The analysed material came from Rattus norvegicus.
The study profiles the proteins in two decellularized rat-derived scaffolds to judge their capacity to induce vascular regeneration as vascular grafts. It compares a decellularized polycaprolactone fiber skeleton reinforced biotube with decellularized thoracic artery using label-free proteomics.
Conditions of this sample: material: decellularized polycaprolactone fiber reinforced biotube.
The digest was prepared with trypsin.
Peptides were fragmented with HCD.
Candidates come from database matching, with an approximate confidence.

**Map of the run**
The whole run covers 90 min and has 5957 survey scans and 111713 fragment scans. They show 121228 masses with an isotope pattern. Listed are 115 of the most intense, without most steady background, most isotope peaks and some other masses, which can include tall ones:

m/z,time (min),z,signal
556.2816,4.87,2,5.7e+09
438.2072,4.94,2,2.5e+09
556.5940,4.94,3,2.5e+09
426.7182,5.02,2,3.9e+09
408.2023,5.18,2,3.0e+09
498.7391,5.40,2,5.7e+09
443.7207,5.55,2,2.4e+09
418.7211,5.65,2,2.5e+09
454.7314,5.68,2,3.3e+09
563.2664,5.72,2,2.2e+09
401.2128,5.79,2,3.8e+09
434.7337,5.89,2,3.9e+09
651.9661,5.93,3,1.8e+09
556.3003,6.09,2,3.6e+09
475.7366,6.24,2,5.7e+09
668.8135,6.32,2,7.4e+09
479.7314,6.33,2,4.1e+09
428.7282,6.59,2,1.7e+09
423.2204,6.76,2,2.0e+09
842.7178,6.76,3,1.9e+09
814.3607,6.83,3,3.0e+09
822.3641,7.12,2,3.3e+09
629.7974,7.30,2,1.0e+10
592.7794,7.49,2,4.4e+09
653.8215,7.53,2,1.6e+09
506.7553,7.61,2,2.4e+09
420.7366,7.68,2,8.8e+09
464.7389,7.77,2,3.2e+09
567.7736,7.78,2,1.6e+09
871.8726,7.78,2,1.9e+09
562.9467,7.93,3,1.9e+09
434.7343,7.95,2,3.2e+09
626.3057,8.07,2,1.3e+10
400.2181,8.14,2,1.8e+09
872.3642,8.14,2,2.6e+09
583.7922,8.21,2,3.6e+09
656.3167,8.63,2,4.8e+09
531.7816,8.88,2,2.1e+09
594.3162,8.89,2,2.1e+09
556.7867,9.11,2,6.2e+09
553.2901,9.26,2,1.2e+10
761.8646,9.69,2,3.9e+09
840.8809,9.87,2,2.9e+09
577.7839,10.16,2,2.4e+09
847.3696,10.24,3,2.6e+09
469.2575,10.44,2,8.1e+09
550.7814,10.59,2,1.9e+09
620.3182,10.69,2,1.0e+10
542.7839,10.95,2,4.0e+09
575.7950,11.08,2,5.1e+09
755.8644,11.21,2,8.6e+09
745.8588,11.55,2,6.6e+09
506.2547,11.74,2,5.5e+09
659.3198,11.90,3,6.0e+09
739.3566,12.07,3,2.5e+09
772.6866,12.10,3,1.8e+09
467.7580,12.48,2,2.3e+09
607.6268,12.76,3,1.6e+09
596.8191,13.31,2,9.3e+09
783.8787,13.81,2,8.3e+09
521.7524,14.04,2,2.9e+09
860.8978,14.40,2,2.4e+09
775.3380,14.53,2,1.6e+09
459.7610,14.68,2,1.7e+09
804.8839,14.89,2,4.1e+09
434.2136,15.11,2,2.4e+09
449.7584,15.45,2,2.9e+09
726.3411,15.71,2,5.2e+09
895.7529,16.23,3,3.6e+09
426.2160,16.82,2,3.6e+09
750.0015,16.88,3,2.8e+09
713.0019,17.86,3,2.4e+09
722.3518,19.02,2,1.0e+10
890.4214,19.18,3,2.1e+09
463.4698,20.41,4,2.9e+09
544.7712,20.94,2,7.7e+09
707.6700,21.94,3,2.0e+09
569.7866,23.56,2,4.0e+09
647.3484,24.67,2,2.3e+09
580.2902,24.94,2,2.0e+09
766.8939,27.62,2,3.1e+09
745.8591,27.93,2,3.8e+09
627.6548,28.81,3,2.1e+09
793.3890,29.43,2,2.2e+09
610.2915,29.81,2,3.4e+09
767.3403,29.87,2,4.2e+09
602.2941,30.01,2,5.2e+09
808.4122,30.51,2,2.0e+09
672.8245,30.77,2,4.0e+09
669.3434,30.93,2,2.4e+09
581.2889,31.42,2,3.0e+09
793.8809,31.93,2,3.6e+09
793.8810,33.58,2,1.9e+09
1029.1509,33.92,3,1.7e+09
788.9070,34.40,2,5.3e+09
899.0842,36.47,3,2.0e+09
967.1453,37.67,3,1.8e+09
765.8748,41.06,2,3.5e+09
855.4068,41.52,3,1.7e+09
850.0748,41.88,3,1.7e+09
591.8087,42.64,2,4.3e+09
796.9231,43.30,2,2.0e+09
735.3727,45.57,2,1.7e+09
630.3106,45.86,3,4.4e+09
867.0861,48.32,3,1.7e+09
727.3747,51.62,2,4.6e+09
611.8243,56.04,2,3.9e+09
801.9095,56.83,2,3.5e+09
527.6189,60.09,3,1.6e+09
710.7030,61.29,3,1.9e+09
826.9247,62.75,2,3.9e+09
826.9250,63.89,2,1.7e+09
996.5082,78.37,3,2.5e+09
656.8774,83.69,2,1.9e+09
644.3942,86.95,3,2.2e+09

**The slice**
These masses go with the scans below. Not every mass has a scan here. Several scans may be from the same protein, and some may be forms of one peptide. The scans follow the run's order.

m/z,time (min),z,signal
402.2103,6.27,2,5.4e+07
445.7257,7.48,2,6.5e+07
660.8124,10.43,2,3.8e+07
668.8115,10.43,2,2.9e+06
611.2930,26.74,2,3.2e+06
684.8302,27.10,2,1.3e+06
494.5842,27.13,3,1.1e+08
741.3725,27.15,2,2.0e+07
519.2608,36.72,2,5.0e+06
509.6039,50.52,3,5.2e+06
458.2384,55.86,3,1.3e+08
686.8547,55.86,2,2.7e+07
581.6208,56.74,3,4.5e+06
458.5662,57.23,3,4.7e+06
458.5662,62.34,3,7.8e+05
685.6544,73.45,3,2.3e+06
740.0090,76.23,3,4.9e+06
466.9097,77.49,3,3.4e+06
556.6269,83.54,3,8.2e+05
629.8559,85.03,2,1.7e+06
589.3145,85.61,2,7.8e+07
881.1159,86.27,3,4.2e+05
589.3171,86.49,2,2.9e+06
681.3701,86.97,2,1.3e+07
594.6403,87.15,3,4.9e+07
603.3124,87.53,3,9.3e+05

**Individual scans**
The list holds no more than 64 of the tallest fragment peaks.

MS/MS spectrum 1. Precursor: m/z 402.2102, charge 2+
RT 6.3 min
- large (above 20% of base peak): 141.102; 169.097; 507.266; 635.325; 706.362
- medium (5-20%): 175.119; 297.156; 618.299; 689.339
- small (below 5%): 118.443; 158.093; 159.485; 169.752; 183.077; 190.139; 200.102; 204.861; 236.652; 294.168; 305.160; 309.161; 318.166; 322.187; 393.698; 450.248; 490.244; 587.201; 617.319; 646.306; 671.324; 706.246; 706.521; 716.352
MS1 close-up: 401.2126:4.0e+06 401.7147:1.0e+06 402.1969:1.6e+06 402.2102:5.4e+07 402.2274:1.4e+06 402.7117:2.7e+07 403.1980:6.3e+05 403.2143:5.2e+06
Fragment assignments: y1+ +R at 175.119, y2+ +F at 322.187, y3+ +Q at 450.248, y4+ +G at 507.266, y5+ +Q at 635.325, y5++ at 318.166, y6+ +A at 706.362, b2+ +PA at 169.097, b3+ +Q at 297.156, y1-NH3+ at 158.093, y2-NH3+ at 305.160, y4-NH3+ at 490.244, y5-NH3+ at 618.299, y6-NH3+ at 689.339, a2+ at 141.102, prec-NH3++ at 393.698, internal AQ at 200.102
ID: PAQGQFR
Estimated probability: 0.99
From: Collagen alpha-1(XIV) chain (Col14a1, A6HRH1)

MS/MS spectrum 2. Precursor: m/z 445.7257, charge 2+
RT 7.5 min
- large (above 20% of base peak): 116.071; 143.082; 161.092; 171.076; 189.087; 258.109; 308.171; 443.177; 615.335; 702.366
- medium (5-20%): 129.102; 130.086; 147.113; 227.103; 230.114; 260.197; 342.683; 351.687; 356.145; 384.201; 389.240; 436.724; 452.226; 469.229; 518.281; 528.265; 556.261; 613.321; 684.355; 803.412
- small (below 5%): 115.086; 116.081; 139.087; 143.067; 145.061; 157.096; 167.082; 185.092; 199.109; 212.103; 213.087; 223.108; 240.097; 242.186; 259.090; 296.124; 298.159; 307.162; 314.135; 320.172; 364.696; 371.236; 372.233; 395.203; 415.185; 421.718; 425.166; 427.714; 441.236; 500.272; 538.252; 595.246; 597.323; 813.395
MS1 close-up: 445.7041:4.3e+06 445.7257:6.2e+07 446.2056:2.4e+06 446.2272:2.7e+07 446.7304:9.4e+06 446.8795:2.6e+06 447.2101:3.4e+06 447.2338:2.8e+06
Fragment assignments: y1+ +K at 147.113, y2+ +I at 260.197, y3+ +E at 389.240, y4+ +E at 518.281, y5+ +P at 615.335, y5++ at 308.171, y6+ +S at 702.366, y6++ at 351.687, y7+ +T at 803.412, b2+ +ST at 189.087, y1-H2O+ at 129.102, y1-NH3+ at 130.086, y2-H2O+ at 242.186, y4-H2O+ at 500.272, y5-H2O+ at 597.323, y6-H2O+ at 684.355, y6-H2O++ at 342.683, b2-H2O+ at 171.076, b3-H2O+ at 258.109, a2+ at 161.092, prec-H2O++ at 436.724, internal SP-CO at 157.096, internal SP-H2O at 167.082, internal SP at 185.092, internal PE-CO at 199.109, internal PE at 227.103, internal SPE-H2O at 296.124, internal SPE at 314.135, internal PEE at 356.145, internal TSPE at 415.185, internal SPEE at 443.177, internal PEEI at 469.229
ID: STSPEEIK
Estimated probability: 0.99
From: Collagen alpha-1(XIV) chain (Col14a1, A6HRH1)

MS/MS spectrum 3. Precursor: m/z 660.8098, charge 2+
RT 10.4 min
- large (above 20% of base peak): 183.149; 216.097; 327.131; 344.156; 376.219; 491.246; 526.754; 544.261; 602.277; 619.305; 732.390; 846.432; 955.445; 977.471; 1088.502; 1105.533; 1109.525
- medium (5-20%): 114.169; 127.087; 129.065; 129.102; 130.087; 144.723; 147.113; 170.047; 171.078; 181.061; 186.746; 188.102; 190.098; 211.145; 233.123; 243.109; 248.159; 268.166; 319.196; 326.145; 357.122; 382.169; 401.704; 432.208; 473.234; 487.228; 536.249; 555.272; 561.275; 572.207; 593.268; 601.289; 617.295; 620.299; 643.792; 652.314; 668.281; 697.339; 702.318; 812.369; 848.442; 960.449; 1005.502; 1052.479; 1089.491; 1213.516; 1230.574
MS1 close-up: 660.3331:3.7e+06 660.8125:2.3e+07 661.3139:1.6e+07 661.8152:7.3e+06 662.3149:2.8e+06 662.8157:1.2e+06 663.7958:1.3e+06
Fragment assignments: y1+ +K at 147.113, y2+ +T at 248.159, y3+ +A at 319.196, y4+ +G at 376.219, y5+ +N[+0.9840] at 491.246, y6+ +Q at 619.305, y7+ +L at 732.390, y8+ +N at 846.432, y9+ +M at 977.471, y10+ +Q at 1105.533, b2+ +TN at 216.097, b3+ +Q at 344.156, b6+ +MNL at 702.318, y1-H2O+ at 129.102, y1-NH3+ at 130.087, y5-H2O+ at 473.234, y6-H2O+ at 601.289, y6-NH3+ at 602.277, y9-NH3+ at 960.449, y10-NH3+ at 1088.502, y10-H2O++ at 544.261, b3-H2O+ at 326.145, b3-NH3+ at 327.131, b7-H2O+ at 812.369, a2+ at 188.102, internal GA at 129.065, internal NQ at 243.109
ID: TNQMNLQN[+0.9840]GATK
Estimated probability: 0.90
From: Collagen alpha-1(XIV) chain (Col14a1, A6HRH1)

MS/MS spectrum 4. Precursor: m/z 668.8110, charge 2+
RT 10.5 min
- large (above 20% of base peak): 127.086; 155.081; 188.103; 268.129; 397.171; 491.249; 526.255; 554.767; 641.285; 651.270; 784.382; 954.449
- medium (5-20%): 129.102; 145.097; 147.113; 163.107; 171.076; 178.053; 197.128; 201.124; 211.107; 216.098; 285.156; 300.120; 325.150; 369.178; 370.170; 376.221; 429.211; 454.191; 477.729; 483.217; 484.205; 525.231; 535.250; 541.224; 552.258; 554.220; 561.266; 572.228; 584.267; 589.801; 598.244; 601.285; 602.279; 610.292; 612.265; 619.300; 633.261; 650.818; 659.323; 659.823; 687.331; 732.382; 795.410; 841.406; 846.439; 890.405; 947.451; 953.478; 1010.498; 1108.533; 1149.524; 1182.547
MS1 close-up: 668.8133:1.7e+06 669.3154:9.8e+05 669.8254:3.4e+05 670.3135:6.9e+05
Relative to scan 3, the neutral mass is about 16.00 Da heavier. The peaks in common include that scan's b2+, y1+, y4+, y5+, y6+, y7+ and y8+.
Fragment assignments: y1+ +K at 147.113, y4+ +GAT at 376.221, y5+ +N[+0.9840] at 491.249, y6+ +Q at 619.300, y7+ +L at 732.382, y8+ +N at 846.439, y10++ +QM[+15.9949] at 561.266, b2+ +TN at 216.098, y1-H2O+ at 129.102, y6-H2O+ at 601.285, y6-NH3+ at 602.279, y10-H2O++ at 552.258, a2+ at 188.103
ID: TNQM[+15.9949]NLQN[+0.9840]GATK
Estimated probability: 0.90
From: Collagen alpha-1(XIV) chain (Col14a1, A6HRH1)

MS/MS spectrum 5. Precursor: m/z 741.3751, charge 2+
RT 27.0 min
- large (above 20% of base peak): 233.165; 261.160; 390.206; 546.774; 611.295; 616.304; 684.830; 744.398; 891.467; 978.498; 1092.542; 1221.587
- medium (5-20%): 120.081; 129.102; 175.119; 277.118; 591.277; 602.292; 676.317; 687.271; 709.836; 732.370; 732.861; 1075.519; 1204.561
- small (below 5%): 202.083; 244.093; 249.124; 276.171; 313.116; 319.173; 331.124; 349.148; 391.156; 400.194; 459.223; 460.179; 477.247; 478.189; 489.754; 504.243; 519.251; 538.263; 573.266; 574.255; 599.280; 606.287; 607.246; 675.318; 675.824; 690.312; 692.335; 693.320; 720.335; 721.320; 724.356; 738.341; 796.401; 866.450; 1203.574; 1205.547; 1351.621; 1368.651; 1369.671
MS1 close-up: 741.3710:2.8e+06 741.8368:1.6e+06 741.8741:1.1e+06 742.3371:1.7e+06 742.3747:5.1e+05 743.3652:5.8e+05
Fragment assignments: y1+ +R at 175.119, y3+ +GS at 319.173, y5+ +EA at 519.251, y6+ +P at 616.304, y7+ +K at 744.398, y8+ +F at 891.467, y9+ +S at 978.498, y9++ at 489.754, y11+ +EN at 1221.587, y11++ at 611.295, y12+ +F at 1368.651, y12++ at 684.830, b2+ +IF at 261.160, b3+ +E at 390.206, b4+ +N at 504.243, b5+ +S at 591.277, b6+ +F at 738.341, b9+ +KPE at 1092.542, b9++ at 546.774, y6-NH3+ at 599.280, y11-NH3+ at 1204.561, y12-NH3+ at 1351.621, y12-H2O++ at 675.824, y12-NH3++ at 676.317, b5-H2O+ at 573.266, b5-NH3+ at 574.255, b6-H2O+ at 720.335, b6-NH3+ at 721.320, b9-NH3++ at 538.263, b11-NH3+ at 1203.574, b11-NH3++ at 602.292, a2+ at 233.165, prec-H2O++ at 732.370, prec-NH3++ at 732.861, internal NS at 202.083, internal EN at 244.093, internal FE-CO at 249.124, internal FK at 276.171, internal FE at 277.118, internal ENS-H2O at 313.116, internal ENS at 331.124, internal NSF at 349.148, internal NSFK at 477.247, internal FENS at 478.189, F immonium at 120.081
ID: IFENSFKPEAGSR
Estimated probability: 0.99
From: Collagen alpha-1(XIV) chain (Col14a1, A6HRH1)

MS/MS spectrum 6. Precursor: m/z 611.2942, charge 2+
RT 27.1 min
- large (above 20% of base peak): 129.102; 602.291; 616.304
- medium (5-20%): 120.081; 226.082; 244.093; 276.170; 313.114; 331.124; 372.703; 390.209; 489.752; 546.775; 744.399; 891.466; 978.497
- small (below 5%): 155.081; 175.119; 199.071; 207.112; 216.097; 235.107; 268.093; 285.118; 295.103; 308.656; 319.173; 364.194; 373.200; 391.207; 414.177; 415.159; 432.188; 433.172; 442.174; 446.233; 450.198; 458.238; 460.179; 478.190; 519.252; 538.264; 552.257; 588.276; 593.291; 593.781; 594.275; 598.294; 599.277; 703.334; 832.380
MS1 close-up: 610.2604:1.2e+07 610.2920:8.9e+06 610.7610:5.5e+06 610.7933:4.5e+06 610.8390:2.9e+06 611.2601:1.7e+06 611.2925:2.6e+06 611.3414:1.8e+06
Compared with scan 5, this peptide measures about 260.16 Da lighter. Shared peaks include scan 5's y1+, y3+, y5+, y6+, y7+, y8+, y9+ and y9++. Moved by the same mass: scan 5's b5+ to 331.124 (b3+ here), b6+ to 478.190 (b4+ here), b9+ to 832.380 (b7+ here).
Fragment assignments: y1+ +R at 175.119, y3+ +GS at 319.173, y4+ +A at 390.209, y5+ +E at 519.252, y6+ +P at 616.304, y6++ at 308.656, y7+ +K at 744.399, y7++ at 372.703, y8+ +F at 891.466, y8++ at 446.233, y9+ +S at 978.497, y9++ at 489.752, y10++ +N at 546.775, b2+ +EN at 244.093, b3+ +S at 331.124, b4+ +F at 478.190, b6+ +KP at 703.334, b7+ +E at 832.380, y6-H2O+ at 598.294, y6-NH3+ at 599.277, y7-NH3++ at 364.194, y10-NH3++ at 538.264, b2-H2O+ at 226.082, b3-H2O+ at 313.114, b4-H2O+ at 460.179, b5-H2O+ at 588.276, a2+ at 216.097, a4+ at 450.198, prec-H2O++ at 602.291, internal SF-CO at 207.112, internal SF at 235.107, internal FK at 276.170, F immonium at 120.081
ID: ENSFKPEAGSR
Estimated probability: 0.99
From: Collagen alpha-1(XIV) chain (Col14a1, A6HRH1)

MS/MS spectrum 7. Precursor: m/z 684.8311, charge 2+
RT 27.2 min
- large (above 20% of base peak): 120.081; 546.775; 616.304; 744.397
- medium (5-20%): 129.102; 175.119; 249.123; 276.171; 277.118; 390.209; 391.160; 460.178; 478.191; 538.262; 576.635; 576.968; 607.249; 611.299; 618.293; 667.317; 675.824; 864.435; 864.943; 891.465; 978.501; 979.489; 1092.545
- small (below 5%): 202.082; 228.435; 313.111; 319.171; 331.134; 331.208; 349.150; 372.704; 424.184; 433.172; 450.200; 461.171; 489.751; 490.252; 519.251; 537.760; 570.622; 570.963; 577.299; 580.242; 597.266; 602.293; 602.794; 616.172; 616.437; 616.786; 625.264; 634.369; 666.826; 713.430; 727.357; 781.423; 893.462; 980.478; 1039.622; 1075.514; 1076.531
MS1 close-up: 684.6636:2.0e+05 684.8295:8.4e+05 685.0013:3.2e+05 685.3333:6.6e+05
Compared with scan 5, this peptide measures about 113.09 Da lighter. Shared peaks include that scan's y3+, y5+, y6+, y7+, y8+, y9+, y9++ and y11++. Shifted by that mass: scan 5's b3+ to 277.118 (b2+ here), b4+ to 391.160 (b3+ here), b5+ to 478.191 (b4+ here), b6+ to 625.264 (b5+ here).
Fragment assignments: y1+ +R at 175.119, y3+ +GS at 319.171, y4+ +A at 390.209, y5+ +E at 519.251, y6+ +P at 616.304, y7+ +K at 744.397, y7++ at 372.704, y8+ +F at 891.465, y9+ +S at 978.501, y9++ at 489.751, y10+ +N at 1092.545, y10++ at 546.775, y11++ +E at 611.299, b2+ +FE at 277.118, b3+ +N at 391.160, b4+ +S at 478.191, b5+ +F at 625.264, y10-NH3+ at 1075.514, y10-NH3++ at 538.262, y11-H2O++ at 602.293, b4-H2O+ at 460.178, b4-NH3+ at 461.171, b5-H2O+ at 607.249, a2+ at 249.123, a4+ at 450.200, a5+ at 597.266, prec-H2O++ at 675.824, internal NS at 202.082, internal FK at 276.171, internal NSF at 349.150, F immonium at 120.081, y11-H2O++ isotope at 602.794
ID: FENSFKPEAGSR
Estimated probability: 0.99
From: Collagen alpha-1(XIV) chain (Col14a1, A6HRH1)

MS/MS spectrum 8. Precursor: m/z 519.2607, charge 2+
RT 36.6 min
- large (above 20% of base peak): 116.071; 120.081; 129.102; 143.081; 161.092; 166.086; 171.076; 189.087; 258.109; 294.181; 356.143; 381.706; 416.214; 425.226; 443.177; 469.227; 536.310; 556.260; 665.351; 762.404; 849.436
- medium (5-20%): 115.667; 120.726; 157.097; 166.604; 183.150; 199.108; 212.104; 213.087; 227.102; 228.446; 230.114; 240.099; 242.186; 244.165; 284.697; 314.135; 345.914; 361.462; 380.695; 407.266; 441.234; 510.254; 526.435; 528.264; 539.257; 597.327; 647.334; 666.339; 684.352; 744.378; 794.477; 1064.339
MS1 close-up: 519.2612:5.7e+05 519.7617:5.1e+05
Against scan 2, the neutral mass is about 147.07 Da heavier. Shared peaks include scan 2's b2+. Moved by the same mass: scan 2's y1+ to 294.181 (y2+ here), y2+ to 407.266 (y3+ here), y3+ to 536.310 (y4+ here), y4+ to 665.351 (y5+ here), y5+ to 762.404 (y6+ here).
Fragment assignments: y1+ +F at 166.086, y2+ +K at 294.181, y3+ +I at 407.266, y4+ +E at 536.310, y5+ +E at 665.351, y6+ +P at 762.404, y6++ at 381.706, y7+ +S at 849.436, y7++ at 425.226, b2+ +ST at 189.087, y5-H2O+ at 647.334, y7-H2O++ at 416.214, b2-H2O+ at 171.076, b3-H2O+ at 258.109, a2+ at 161.092, prec-H2O++ at 510.254, internal PE-CO at 199.108, internal PE at 227.102, internal IK at 242.186, internal SPE at 314.135, internal PEE at 356.143, internal SPEE at 443.177, internal PEEI at 469.227, internal PEEIK at 597.327, F immonium at 120.081
ID: STSPEEIKF
Estimated probability: 0.99
From: Collagen alpha-1(XIV) chain (Col14a1, A6HRH1)

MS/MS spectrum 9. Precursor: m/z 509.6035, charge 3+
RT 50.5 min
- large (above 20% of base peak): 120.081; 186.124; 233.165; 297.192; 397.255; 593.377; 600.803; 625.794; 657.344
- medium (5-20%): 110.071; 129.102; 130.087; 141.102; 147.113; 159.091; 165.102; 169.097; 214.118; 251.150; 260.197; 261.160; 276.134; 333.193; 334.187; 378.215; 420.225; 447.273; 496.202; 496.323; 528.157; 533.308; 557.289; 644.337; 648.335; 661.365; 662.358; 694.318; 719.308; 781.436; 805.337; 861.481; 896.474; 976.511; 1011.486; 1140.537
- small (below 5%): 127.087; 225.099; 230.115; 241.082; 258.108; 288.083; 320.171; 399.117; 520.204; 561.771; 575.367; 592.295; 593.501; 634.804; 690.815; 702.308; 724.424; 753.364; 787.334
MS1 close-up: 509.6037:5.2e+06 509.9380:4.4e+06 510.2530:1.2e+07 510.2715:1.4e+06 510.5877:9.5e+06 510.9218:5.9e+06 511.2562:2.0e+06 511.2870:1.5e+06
Fragment assignments: y1+ +K at 147.113, y2+ +W at 333.193, y3+ +S at 420.225, y4+ +I at 533.308, y5+ +Q at 661.365, y7+ +SI at 861.481, y8+ +D at 976.511, y9++ +H at 557.289, y10++ +S at 600.803, y11++ +I at 657.344, b2+ +NV at 214.118, y1-H2O+ at 129.102, y1-NH3+ at 130.087, y5-NH3+ at 644.337, y10-NH3++ at 592.295, y11-H2O++ at 648.335, a2+ at 186.124, H immonium at 110.071, W immonium at 159.091
ID: NVISHDSIQISWK
Estimated probability: 0.99
From: Collagen alpha-1(XIV) chain (Col14a1, A6HRH1)

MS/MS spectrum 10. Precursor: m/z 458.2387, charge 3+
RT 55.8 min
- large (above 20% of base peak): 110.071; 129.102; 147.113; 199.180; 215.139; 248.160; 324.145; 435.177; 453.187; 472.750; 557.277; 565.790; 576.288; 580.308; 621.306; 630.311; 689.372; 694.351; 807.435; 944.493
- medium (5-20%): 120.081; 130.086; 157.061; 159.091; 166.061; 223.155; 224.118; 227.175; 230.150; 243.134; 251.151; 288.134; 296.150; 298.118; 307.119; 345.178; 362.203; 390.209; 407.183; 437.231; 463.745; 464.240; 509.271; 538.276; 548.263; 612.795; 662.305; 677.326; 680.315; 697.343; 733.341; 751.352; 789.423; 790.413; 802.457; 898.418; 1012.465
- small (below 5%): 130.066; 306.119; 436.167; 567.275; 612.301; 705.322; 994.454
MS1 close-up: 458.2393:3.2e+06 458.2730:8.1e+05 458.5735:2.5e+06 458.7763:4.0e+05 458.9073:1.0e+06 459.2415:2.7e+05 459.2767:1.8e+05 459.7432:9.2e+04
Fragment assignments: y1+ +K at 147.113, y2+ +T at 248.160, y3+ +N at 362.203, y4+ +F at 509.271, y5+ +A at 580.308, y6+ +N at 694.351, y7+ +L at 807.435, y8+ +H at 944.493, y8++ at 472.750, y9++ +W at 565.790, y10++ +E at 630.311, b2+ +IE at 243.134, y1-H2O+ at 129.102, y1-NH3+ at 130.086, y2-H2O+ at 230.150, y3-NH3+ at 345.178, y6-NH3+ at 677.326, y7-H2O+ at 789.423, y7-NH3+ at 790.413, y8-H2O++ at 463.745, y8-NH3++ at 464.240, y9-NH3++ at 557.277, y10-H2O++ at 621.306, b4-H2O+ at 548.263, a2+ at 215.139, internal HL-CO at 223.155, internal HL at 251.151, internal WH-CO at 296.150, internal WH at 324.145, internal EWH-H2O at 435.177, internal WHL at 437.231, internal EWH at 453.187, H immonium at 110.071, F immonium at 120.081, W immonium at 159.091
ID: IEWHLNAFNTK
Estimated probability: 0.99
From: Collagen alpha-1(XIV) chain (Col14a1, A6HRH1)

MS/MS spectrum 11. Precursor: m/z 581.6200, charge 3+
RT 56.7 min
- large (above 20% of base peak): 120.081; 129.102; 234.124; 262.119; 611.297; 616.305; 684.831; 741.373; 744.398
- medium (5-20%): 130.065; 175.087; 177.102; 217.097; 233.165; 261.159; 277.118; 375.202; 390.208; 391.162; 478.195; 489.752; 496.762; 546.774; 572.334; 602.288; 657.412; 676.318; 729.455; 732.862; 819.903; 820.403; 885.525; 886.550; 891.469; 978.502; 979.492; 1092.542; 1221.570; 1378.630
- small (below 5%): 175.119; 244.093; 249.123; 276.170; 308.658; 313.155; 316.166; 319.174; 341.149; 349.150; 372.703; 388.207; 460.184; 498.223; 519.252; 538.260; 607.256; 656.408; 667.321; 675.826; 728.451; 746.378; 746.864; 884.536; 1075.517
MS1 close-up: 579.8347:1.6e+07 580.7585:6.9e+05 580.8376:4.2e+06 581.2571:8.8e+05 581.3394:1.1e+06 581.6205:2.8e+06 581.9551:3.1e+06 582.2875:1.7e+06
Against scan 5, the neutral mass is about 261.10 Da heavier. Shared peaks include scan 5's y5+, y6+, y7+, y8+, y9+, y9++, y11++ and y12++.
Fragment assignments: y1+ +R at 175.119, y3+ +GS at 319.174, y4+ +A at 390.208, y5+ +E at 519.252, y6+ +P at 616.305, y6++ at 308.658, y7+ +K at 744.398, y7++ at 372.703, y8+ +F at 891.469, y9+ +S at 978.502, y9++ at 489.752, y10+ +N at 1092.542, y10++ at 546.774, y11++ +E at 611.297, y12++ +F at 684.831, y13++ +I at 741.373, b2+ +NF at 262.119, b3+ +I at 375.202, y10-NH3+ at 1075.517, y10-NH3++ at 538.260, y11-H2O++ at 602.288, y12-H2O++ at 675.826, y12-NH3++ at 676.318, y13-NH3++ at 732.862, a2+ at 234.124, internal FI-CO at 233.165, internal EN at 244.093, internal FE-CO at 249.123, internal FI at 261.159, internal FK at 276.170, internal FE at 277.118, internal NSF at 349.150, internal FEN at 391.162, internal FENS at 478.195, F immonium at 120.081
ID: NFIFENSFKPEAGSR
Estimated probability: 0.99
From: Collagen alpha-1(XIV) chain (Col14a1, A6HRH1)

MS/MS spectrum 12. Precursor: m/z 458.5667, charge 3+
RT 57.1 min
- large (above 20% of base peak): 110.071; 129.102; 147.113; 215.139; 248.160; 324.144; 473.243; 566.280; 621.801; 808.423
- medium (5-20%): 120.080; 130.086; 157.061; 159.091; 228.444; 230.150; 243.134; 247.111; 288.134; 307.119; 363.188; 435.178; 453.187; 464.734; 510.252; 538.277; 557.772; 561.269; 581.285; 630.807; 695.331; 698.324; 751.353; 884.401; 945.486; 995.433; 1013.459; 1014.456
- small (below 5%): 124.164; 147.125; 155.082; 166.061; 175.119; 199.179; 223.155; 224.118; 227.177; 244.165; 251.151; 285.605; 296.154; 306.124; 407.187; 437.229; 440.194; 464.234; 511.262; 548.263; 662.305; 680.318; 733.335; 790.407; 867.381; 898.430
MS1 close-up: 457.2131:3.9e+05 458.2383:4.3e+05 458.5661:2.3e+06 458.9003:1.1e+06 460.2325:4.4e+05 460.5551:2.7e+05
Against scan 10, the neutral mass is about 0.98 Da heavier. Shared peaks include scan 10's b2+, y1+ and y2+. Moved by the same mass: scan 10's y3+ to 363.188, y4+ to 510.252, y5+ to 581.285, y6+ to 695.331, y7+ to 808.423.
Fragment assignments: y1+ +K at 147.113, y2+ +T at 248.160, y3+ +N[+0.9840] at 363.188, y4+ +F at 510.252, y5+ +A at 581.285, y6+ +N at 695.331, y7+ +L at 808.423, y8+ +H at 945.486, y8++ at 473.243, y10++ +EW at 630.807, b2+ +IE at 243.134, b4+ +WH at 566.280, y1-H2O+ at 129.102, y1-NH3+ at 130.086, y2-H2O+ at 230.150, y7-H2O+ at 790.407, y8-H2O++ at 464.234, y8-NH3++ at 464.734, y9-NH3++ at 557.772, y10-H2O++ at 621.801, b4-H2O+ at 548.263, a2+ at 215.139, a4+ at 538.277, internal HL-CO at 223.155, internal HL at 251.151, internal WH at 324.144, internal EWH-H2O at 435.178, internal WHL at 437.229, internal EWH at 453.187, H immonium at 110.071, F immonium at 120.080, W immonium at 159.091
ID: IEWHLNAFN[+0.9840]TK
Estimated probability: 0.99
From: Collagen alpha-1(XIV) chain (Col14a1, A6HRH1)

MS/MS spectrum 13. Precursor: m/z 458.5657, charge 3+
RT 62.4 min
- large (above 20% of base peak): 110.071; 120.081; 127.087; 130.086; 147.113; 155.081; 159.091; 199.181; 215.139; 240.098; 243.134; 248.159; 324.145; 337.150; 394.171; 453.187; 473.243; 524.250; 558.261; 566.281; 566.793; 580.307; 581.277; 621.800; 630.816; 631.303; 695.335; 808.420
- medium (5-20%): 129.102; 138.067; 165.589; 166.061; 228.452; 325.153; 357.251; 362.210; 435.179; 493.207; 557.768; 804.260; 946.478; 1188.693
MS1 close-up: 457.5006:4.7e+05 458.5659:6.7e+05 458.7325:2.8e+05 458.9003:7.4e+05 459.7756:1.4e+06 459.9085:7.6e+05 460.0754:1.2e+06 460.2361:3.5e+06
Same precursor as scan 12, but 5 min later. A modification may sit on another residue here, which would move the fragments between the two sites. Shared peaks include scan 12's b2+, b4+, y1+, y2+, y6+, y7+, y8++ and y10++.
Fragment assignments: y1+ +K at 147.113, y2+ +T at 248.159, y3+ +N at 362.210, y5+ +AF at 580.307, y6+ +N[+0.9840] at 695.335, y7+ +L at 808.420, y8++ +H at 473.243, y10++ +EW at 630.816, b2+ +IE at 243.134, b4+ +WH at 566.281, y1-H2O+ at 129.102, y1-NH3+ at 130.086, y9-NH3++ at 557.768, y10-H2O++ at 621.800, a2+ at 215.139, internal WH at 324.145, internal EWH-H2O at 435.179, internal EWH at 453.187, H immonium at 110.071, F immonium at 120.081, W immonium at 159.091
ID: IEWHLN[+0.9840]AFNTK
Estimated probability: 0.99
From: Collagen alpha-1(XIV) chain (Col14a1, A6HRH1)

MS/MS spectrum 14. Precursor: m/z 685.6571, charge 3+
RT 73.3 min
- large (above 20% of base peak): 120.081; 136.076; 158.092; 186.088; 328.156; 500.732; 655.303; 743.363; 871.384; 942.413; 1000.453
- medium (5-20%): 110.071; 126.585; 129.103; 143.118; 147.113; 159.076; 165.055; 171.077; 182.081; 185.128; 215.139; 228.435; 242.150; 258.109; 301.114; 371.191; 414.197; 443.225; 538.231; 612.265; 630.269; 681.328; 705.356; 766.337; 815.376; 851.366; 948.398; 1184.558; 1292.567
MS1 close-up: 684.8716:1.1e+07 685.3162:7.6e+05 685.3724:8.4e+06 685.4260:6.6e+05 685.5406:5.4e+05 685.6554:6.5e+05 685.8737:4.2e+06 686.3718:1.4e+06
Fragment assignments: y4+ at 443.225, y6+ +PD at 655.303, y6++ at 328.156, y8+ +SE at 871.384, y9+ +A at 942.413, b2+ +NA at 186.088, b3+ +D at 301.114, b4+ +L at 414.197, b6+ +SE at 630.269, b7+ +L at 743.363, b9+ +QE at 1000.453, b11+ +IA at 1184.558, y7-H2O+ at 766.337, b6-H2O+ at 612.265, a2+ at 158.092, internal AS at 159.076, internal IA at 185.128, internal LQ at 242.150, internal QE at 258.109, internal ELQ at 371.191, H immonium at 110.071
ID: NADLSELQEIASEPDSTHV
Estimated probability: 0.99
From: Collagen alpha-1(XIV) chain (Col14a1, A6HRH1)

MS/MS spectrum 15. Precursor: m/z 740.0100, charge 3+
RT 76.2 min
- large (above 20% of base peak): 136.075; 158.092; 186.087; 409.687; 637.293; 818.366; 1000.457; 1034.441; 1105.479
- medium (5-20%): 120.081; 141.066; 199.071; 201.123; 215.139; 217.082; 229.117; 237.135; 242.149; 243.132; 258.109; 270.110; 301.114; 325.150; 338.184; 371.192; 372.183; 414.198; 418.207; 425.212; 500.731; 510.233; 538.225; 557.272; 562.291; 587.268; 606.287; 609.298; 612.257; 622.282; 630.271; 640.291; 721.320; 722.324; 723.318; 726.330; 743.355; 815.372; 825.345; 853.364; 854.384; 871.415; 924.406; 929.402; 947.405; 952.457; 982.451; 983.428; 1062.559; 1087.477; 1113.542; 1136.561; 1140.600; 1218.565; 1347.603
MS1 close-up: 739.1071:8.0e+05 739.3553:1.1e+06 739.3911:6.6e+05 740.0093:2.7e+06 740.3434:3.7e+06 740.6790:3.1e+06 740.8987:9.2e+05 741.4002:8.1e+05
Compared with scan 14, the neutral mass is about 163.06 Da heavier. Recurring here: that scan's b2+, b3+, b4+, b6+, b7+ and b9+. Shifted by that mass, divided by the ion's charge: that scan's y4+ to 606.287 (y5+ here), y6+ to 818.366 (y7+ here), y6++ to 409.687 (y7++ here), y8+ to 1034.441 (y9+ here), y9+ to 1105.479 (y10+ here).
Fragment assignments: y3+ +HVY at 418.207, y5+ +ST at 606.287, y6+ +D at 721.320, y7+ +P at 818.366, y7++ at 409.687, y8+ +E at 947.405, y9+ +S at 1034.441, y10+ +A at 1105.479, y11+ +I at 1218.565, y12+ +E at 1347.603, b2+ +NA at 186.087, b3+ +D at 301.114, b4+ +L at 414.198, b6+ +SE at 630.271, b7+ +L at 743.355, b8+ +Q at 871.415, b9+ +E at 1000.457, b10+ +I at 1113.542, y8-H2O+ at 929.402, y10-H2O+ at 1087.477, b6-H2O+ at 612.257, b7-NH3+ at 726.330, b8-NH3+ at 854.384, b9-H2O+ at 982.451, b9-NH3+ at 983.428, a2+ at 158.092, internal SE-H2O at 199.071, internal LS at 201.123, internal EL-CO at 215.139, internal SE at 217.082, internal DL at 229.117, internal HV at 237.135, internal LQ at 242.149, internal EL at 243.132, internal QE at 258.109, internal THV at 338.184, internal ELQ at 371.192, internal STHV at 425.212, internal PDSTH at 538.225, internal PDSTHV at 637.293, Y immonium at 136.075
ID: NADLSELQEIASEPDSTHVY
Estimated probability: 0.99
From: Collagen alpha-1(XIV) chain (Col14a1, A6HRH1)

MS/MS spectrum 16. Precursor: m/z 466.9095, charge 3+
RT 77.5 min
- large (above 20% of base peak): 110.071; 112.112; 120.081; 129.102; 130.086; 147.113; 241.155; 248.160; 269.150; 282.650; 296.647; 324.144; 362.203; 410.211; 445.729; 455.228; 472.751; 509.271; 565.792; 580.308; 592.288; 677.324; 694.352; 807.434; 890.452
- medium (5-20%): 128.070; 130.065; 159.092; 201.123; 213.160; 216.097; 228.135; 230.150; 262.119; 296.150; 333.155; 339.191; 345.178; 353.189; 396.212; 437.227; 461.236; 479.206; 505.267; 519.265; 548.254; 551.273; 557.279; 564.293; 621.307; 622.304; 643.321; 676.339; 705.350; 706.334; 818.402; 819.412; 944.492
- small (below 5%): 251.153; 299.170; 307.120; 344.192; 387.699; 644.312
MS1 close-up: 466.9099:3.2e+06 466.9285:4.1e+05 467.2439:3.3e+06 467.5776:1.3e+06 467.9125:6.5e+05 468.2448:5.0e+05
Compared with scan 10, the neutral mass is about 26.01 Da heavier. Recurring here: that scan's y3+, y4+, y5+, y6+, y7+, y8+, y8++ and y9++. Moved by the same mass: scan 10's b2+ to 269.150.
Fragment assignments: y1+ +K at 147.113, y2+ +T at 248.160, y3+ +N at 362.203, y4+ +F at 509.271, y5+ +A at 580.308, y6+ +N at 694.352, y7+ +L at 807.434, y8+ +H at 944.492, y8++ at 472.751, y9++ +W at 565.792, b2+ +[+26.0157]-IE at 269.150, b3+ +W at 455.228, b4+ +H at 592.288, b4++ at 296.647, b5++ +L at 353.189, b6+ +N at 819.412, b6++ at 410.211, b7+ +A at 890.452, b7++ at 445.729, b8++ +F at 519.265, y1-H2O+ at 129.102, y1-NH3+ at 130.086, y2-H2O+ at 230.150, y3-H2O+ at 344.192, y3-NH3+ at 345.178, y6-H2O+ at 676.339, y6-NH3+ at 677.324, y9-NH3++ at 557.279, y10-H2O++ at 621.307, a1+ at 112.112, a2+ at 241.155, a4+ at 564.293, prec-NH3+++ at 461.236, internal NT at 216.097, internal LN at 228.135, internal FN at 262.119, internal WH-CO at 296.150, internal LNA at 299.170, internal WH at 324.144, internal NAF at 333.155, internal WHL at 437.227, internal WHLN at 551.273, H immonium at 110.071, F immonium at 120.081, W immonium at 159.092
ID: [+26.0157]-IEWHLNAFNTK
Estimated probability: 0.75
Runners-up: another sequence or form, probability 0.25
From: Collagen alpha-1(XIV) chain (Col14a1, A6HRH1), if the peptide is right

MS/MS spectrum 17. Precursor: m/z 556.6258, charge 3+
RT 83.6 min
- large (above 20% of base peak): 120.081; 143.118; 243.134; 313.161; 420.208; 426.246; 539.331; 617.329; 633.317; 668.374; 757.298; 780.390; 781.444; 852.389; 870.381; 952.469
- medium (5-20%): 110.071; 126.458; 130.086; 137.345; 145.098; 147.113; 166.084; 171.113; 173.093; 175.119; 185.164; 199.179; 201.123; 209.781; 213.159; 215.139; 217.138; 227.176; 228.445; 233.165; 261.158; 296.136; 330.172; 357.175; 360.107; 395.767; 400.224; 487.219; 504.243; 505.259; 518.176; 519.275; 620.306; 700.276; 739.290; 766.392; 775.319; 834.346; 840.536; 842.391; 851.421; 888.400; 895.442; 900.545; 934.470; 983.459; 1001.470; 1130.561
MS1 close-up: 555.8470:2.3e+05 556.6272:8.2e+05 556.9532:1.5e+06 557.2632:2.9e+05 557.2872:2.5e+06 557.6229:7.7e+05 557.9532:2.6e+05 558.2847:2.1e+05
Fragment assignments: y1+ +K at 147.113, y4+ +GSE at 420.208, y5+ +V at 519.275, y6+ +N at 633.317, y7+ +F at 780.390, y8+ +A at 851.421, y9+ +T at 952.469, b2+ +FL at 261.158, b4+ +EN at 504.243, b5+ +L at 617.329, y1-NH3+ at 130.086, y3-H2O++ at 173.093, y9-H2O+ at 934.470, b4-NH3+ at 487.219, a2+ at 233.165, internal LEN at 357.175, F immonium at 120.081
ID: FLENLVTAFNVGSEK
Estimated probability: 0.99
From: Collagen alpha-1(XIV) chain (Col14a1, A6HRH1)

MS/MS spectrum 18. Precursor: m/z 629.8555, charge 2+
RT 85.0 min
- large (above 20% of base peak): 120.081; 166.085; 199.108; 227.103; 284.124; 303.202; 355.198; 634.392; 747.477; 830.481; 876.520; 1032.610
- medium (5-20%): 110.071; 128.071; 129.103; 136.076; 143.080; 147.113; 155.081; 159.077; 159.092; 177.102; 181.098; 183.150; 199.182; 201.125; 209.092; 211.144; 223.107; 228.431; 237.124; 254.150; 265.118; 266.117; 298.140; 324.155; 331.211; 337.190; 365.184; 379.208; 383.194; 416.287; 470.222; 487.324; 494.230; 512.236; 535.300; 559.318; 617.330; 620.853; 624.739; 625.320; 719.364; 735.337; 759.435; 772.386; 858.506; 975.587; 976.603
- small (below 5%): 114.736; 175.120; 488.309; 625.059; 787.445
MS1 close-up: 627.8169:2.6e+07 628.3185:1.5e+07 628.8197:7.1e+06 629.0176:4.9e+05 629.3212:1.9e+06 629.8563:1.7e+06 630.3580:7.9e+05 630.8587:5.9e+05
Fragment assignments: y1+ +K at 147.113, y3+ +GV at 303.202, y4+ +I at 416.287, y5+ +A at 487.324, y6+ +F at 634.392, y7+ +L at 747.477, y8+ +E at 876.520, y9+ +V at 975.587, y10+ +G at 1032.610, b2+ +[+26.0157]-EA at 227.103, b3+ +G at 284.124, b4+ +V at 383.194, b5+ +E at 512.236, b6+ +L at 625.320, b7+ +F at 772.386, y1-H2O+ at 129.103, y8-H2O+ at 858.506, b2-H2O+ at 209.092, b4-H2O+ at 365.184, a1+ at 128.071, a2+ at 199.108, a4+ at 355.198, prec-H2O++ at 620.853, F immonium at 120.081
ID: [+26.0157]-EAGVELFAIGVK
Estimated probability: 0.80
Runners-up: another sequence or form, probability 0.20
From: Collagen alpha-1(XIV) chain (Col14a1, A6HRH1), if the peptide is right

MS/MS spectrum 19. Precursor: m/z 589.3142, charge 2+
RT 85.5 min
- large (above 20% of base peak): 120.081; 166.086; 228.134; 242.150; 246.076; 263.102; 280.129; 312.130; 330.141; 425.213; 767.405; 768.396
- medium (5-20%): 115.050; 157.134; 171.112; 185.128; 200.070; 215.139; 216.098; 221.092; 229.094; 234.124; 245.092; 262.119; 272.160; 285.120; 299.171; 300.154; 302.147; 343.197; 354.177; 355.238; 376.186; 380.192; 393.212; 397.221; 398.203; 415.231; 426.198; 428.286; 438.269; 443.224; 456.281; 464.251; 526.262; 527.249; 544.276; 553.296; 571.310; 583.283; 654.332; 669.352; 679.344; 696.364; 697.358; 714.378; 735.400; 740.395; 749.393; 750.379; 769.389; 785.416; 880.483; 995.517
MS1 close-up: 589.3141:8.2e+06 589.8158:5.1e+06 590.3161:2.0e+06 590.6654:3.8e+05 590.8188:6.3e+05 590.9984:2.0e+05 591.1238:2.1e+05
Fragment assignments: y1+ +F at 166.086, y2+ +N at 280.129, y3+ +L at 393.212, y4+ +A at 464.251, y7+ +TGL at 735.400, b2+ +GG at 115.050, b3+ +N at 229.094, b4+ +T at 330.141, b5+ +L at 443.224, b6+ +T at 544.276, b8+ +GL at 714.378, b9+ +A at 785.416, y2-H2O+ at 262.119, y2-NH3+ at 263.102, y3-NH3+ at 376.186, b4-H2O+ at 312.130, b5-H2O+ at 425.213, b5-NH3+ at 426.198, b6-H2O+ at 526.262, b6-NH3+ at 527.249, b7-H2O+ at 583.283, b8-H2O+ at 696.364, b9-H2O+ at 767.405, b10-H2O+ at 880.483, b11-NH3+ at 995.517, a4+ at 302.147, a5+ at 415.231, internal LA-CO at 157.134, internal GL at 171.112, internal LA at 185.128, internal TL at 215.139, internal NT at 216.098, internal LN at 228.134, internal GLA at 242.150, internal LTG at 272.160, internal ALN at 299.171, internal TGLA at 343.197, F immonium at 120.081
ID: GGNTLTGLALNF
Estimated probability: 0.99
From: Collagen alpha-1(XIV) chain (Col14a1, A6HRH1)

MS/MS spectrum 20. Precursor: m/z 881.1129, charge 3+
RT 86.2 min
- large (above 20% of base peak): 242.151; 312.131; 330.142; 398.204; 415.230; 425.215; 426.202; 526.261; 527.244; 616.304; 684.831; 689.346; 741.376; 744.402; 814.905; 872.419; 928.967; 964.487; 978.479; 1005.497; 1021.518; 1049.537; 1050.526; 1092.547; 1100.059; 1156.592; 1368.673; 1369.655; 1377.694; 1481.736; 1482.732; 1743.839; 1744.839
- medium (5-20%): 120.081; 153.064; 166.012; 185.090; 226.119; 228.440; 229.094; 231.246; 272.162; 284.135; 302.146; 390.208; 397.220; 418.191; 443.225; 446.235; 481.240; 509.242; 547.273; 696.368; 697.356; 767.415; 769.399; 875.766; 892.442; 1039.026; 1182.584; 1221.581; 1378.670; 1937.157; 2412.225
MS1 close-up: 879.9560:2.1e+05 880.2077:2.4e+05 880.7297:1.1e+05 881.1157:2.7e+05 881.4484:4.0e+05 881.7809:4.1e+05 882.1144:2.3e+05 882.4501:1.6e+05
Relative to scan 11, the neutral mass is about 898.48 Da heavier. Shared peaks include scan 11's y4+, y6+, y7+, y10+, y12++ and y13++.
Fragment assignments: y4+ at 390.208, y6+ +PE at 616.304, y7+ +K at 744.402, y8++ +F at 446.235, y10+ +NS at 1092.547, y11+ +E at 1221.581, y12+ +F at 1368.673, y12++ at 684.831, y13+ +I at 1481.736, y13++ at 741.376, y14++ +F at 814.905, y15+ +N[+0.9840] at 1743.839, y15++ at 872.419, y16++ +L at 928.967, y17++ +A at 964.487, y19++ +GL at 1049.537, y20++ +T at 1100.059, y21++ +L at 1156.592, b3+ +GGN at 229.094, b4+ +T at 330.142, b5+ +L at 443.225, y3-NH3+ at 302.146, y9-NH3++ at 481.240, b4-H2O+ at 312.131, b5-H2O+ at 425.215, b5-NH3+ at 426.202, b6-H2O+ at 526.261, b6-NH3+ at 527.244, b8-H2O+ at 696.368, b8-NH3+ at 697.356, b9-H2O+ at 767.415, a5+ at 415.230, internal GLA at 242.151, internal LTG at 272.162, F immonium at 120.081, y13+ isotope at 1482.732, y15+ isotope at 1744.839
ID: GGNTLTGLALN[+0.9840]FIFENSFKPEAGSR
Estimated probability: 0.99
From: Collagen alpha-1(XIV) chain (Col14a1, A6HRH1)

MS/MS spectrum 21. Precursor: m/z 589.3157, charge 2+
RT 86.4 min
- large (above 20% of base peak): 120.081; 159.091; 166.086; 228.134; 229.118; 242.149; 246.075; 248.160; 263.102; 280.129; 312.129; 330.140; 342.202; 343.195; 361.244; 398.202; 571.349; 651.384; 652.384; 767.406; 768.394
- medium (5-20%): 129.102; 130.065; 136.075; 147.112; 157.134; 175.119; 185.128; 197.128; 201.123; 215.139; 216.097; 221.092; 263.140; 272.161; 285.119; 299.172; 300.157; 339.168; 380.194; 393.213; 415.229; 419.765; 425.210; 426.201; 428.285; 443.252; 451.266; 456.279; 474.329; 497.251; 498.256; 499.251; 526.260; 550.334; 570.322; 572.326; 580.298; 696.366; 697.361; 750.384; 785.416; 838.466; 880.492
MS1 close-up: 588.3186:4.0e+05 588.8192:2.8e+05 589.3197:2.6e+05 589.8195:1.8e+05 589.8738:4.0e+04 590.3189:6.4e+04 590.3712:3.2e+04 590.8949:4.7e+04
The same precursor as scan 19. Shared peaks include that scan's b4+, b9+, y1+, y2+ and y3+.
Fragment assignments: y1+ +F at 166.086, y2+ +N at 280.129, y3+ +L at 393.213, b4+ at 330.140, b9+ at 785.416, y2-NH3+ at 263.102, b4-H2O+ at 312.129, b5-H2O+ at 425.210, b5-NH3+ at 426.201, b6-H2O+ at 526.260, b8-H2O+ at 696.366, b9-H2O+ at 767.406, b9-NH3+ at 768.394, b10-H2O+ at 880.492, internal GLA at 242.149, internal LTG at 272.161, internal ALN at 299.172, internal TGLA at 343.195, F immonium at 120.081
ID: GGNTLTGLALNF
Estimated probability: 0.85
Runners-up: another sequence or form, probability 0.15
From: Collagen alpha-1(XIV) chain (Col14a1, A6HRH1)

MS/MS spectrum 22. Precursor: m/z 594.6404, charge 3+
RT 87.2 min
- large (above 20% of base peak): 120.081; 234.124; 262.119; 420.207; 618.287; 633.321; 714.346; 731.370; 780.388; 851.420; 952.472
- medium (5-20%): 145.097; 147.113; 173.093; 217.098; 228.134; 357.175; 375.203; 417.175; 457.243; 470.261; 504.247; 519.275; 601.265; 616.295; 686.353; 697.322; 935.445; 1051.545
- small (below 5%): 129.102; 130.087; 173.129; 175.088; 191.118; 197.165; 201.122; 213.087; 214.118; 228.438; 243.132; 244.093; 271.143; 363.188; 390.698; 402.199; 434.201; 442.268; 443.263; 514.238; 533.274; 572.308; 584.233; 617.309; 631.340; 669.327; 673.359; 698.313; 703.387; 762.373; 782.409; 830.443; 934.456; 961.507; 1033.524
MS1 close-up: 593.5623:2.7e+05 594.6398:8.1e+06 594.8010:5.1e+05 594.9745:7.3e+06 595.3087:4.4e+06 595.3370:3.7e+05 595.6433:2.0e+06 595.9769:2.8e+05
Relative to scan 17, the neutral mass is about 114.04 Da heavier. Recurring here: scan 17's y1+, y4+, y5+, y6+, y7+, y8+ and y9+. Moved by the same mass: scan 17's b2+ to 375.203 (b3+ here), b4+ to 618.287 (b5+ here), b5+ to 731.370 (b6+ here).
Fragment assignments: y1+ +K at 147.113, y3+ +SE at 363.188, y4+ +G at 420.207, y5+ +V at 519.275, y6+ +N at 633.321, y7+ +F at 780.388, y7++ at 390.698, y8+ +A at 851.420, y9+ +T at 952.472, y10+ +V at 1051.545, b2+ +NF at 262.119, b3+ +L at 375.203, b4+ +E at 504.247, b5+ +N at 618.287, b6+ +L at 731.370, b7+ +V at 830.443, y1-H2O+ at 129.102, y1-NH3+ at 130.087, y3-H2O++ at 173.093, y4-H2O+ at 402.199, y6-NH3+ at 616.295, y7-H2O+ at 762.373, y9-H2O+ at 934.456, y9-NH3+ at 935.445, y10-H2O+ at 1033.524, b5-NH3+ at 601.265, b6-NH3+ at 714.346, a2+ at 234.124, internal VT-CO at 173.129, internal VT at 201.122, internal NV at 214.118, internal NL at 228.134, internal LE at 243.132, internal EN at 244.093, internal LEN at 357.175, internal TAFN at 434.201, internal LENL at 470.261, F immonium at 120.081
ID: NFLENLVTAFNVGSEK
Estimated probability: 0.99
From: Collagen alpha-1(XIV) chain (Col14a1, A6HRH1)

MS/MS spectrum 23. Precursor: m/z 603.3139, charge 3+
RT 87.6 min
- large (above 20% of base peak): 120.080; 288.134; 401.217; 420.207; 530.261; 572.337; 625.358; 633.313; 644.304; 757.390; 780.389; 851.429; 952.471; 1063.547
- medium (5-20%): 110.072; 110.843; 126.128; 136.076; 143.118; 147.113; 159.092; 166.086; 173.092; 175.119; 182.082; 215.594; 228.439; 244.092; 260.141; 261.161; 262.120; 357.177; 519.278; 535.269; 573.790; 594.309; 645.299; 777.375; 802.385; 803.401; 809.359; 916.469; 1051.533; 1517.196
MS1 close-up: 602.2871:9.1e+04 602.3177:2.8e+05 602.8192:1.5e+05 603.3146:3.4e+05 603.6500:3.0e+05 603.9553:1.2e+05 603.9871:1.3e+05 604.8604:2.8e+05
Compared with scan 22, the neutral mass is about 26.02 Da heavier. Shared peaks include that scan's y1+, y4+, y5+, y6+, y7+, y8+, y9+ and y10+. Moved by the same mass: scan 22's b2+ to 288.134, b3+ to 401.217, b4+ to 530.261, b5+ to 644.304, b6+ to 757.390.
Fragment assignments: y1+ +K at 147.113, y4+ +GSE at 420.207, y5+ +V at 519.278, y5++ at 260.141, y6+ +N at 633.313, y7+ +F at 780.389, y8+ +A at 851.429, y9+ +T at 952.471, y10+ +V at 1051.533, b2+ +[+26.0157]-NF at 288.134, b3+ +L at 401.217, b4+ +E at 530.261, b5+ +N at 644.304, b6+ +L at 757.390, y3-H2O++ at 173.092, internal EN at 244.092, internal FL at 261.161, internal FN at 262.120, internal LEN at 357.177, F immonium at 120.080
ID: [+26.0157]-NFLENLVTAFNVGSEK
Estimated probability: 0.90
From: Collagen alpha-1(XIV) chain (Col14a1, A6HRH1)

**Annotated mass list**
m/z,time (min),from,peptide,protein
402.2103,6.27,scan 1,PAQGQFR,Col14a1
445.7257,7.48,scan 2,STSPEEIK,Col14a1
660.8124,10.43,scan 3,TNQMNLQN[+0.9840]GATK,Col14a1
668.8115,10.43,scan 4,TNQM[+15.9949]NLQN[+0.9840]GATK,Col14a1
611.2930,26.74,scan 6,ENSFKPEAGSR,Col14a1
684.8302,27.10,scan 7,FENSFKPEAGSR,Col14a1
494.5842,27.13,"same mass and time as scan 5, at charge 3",IFENSFKPEAGSR,Col14a1
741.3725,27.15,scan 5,IFENSFKPEAGSR,Col14a1
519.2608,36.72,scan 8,STSPEEIKF,Col14a1
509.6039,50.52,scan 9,NVISHDSIQISWK,Col14a1
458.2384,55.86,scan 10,IEWHLNAFNTK,Col14a1
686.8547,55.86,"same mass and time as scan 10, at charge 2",IEWHLNAFNTK,Col14a1
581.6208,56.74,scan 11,NFIFENSFKPEAGSR,Col14a1
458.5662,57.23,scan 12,IEWHLNAFN[+0.9840]TK,Col14a1
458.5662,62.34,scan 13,IEWHLN[+0.9840]AFNTK,Col14a1
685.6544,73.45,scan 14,NADLSELQEIASEPDSTHV,Col14a1
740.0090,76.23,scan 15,NADLSELQEIASEPDSTHVY,Col14a1
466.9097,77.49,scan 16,[+26.0157]-IEWHLNAFNTK (uncertain),"Col14a1, if the peptide is right"
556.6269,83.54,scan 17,FLENLVTAFNVGSEK,Col14a1
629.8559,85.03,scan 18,[+26.0157]-EAGVELFAIGVK (uncertain),"Col14a1, if the peptide is right"
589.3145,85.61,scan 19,GGNTLTGLALNF,Col14a1
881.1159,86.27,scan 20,GGNTLTGLALN[+0.9840]FIFENSFKPEAGSR,Col14a1
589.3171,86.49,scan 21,GGNTLTGLALNF,Col14a1
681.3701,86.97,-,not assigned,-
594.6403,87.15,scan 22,NFLENLVTAFNVGSEK,Col14a1
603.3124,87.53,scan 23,[+26.0157]-NFLENLVTAFNVGSEK,Col14a1

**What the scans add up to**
- Scans 1, 2, 3, 4, 5, 6, 7, 8, 9, 10, 11, 12, 13, 14, 15, 17, 19, 20, 21, 22 and 23: 16 peptides of Collagen alpha-1(XIV) chain (Col14a1, A6HRH1). These scans cover residues 39-51, 72-83, 110-116, 142-150, 180-195, 209-219, 233-257 and 297-316 of its 1794 residues. Scans 16 and 18 may belong here too.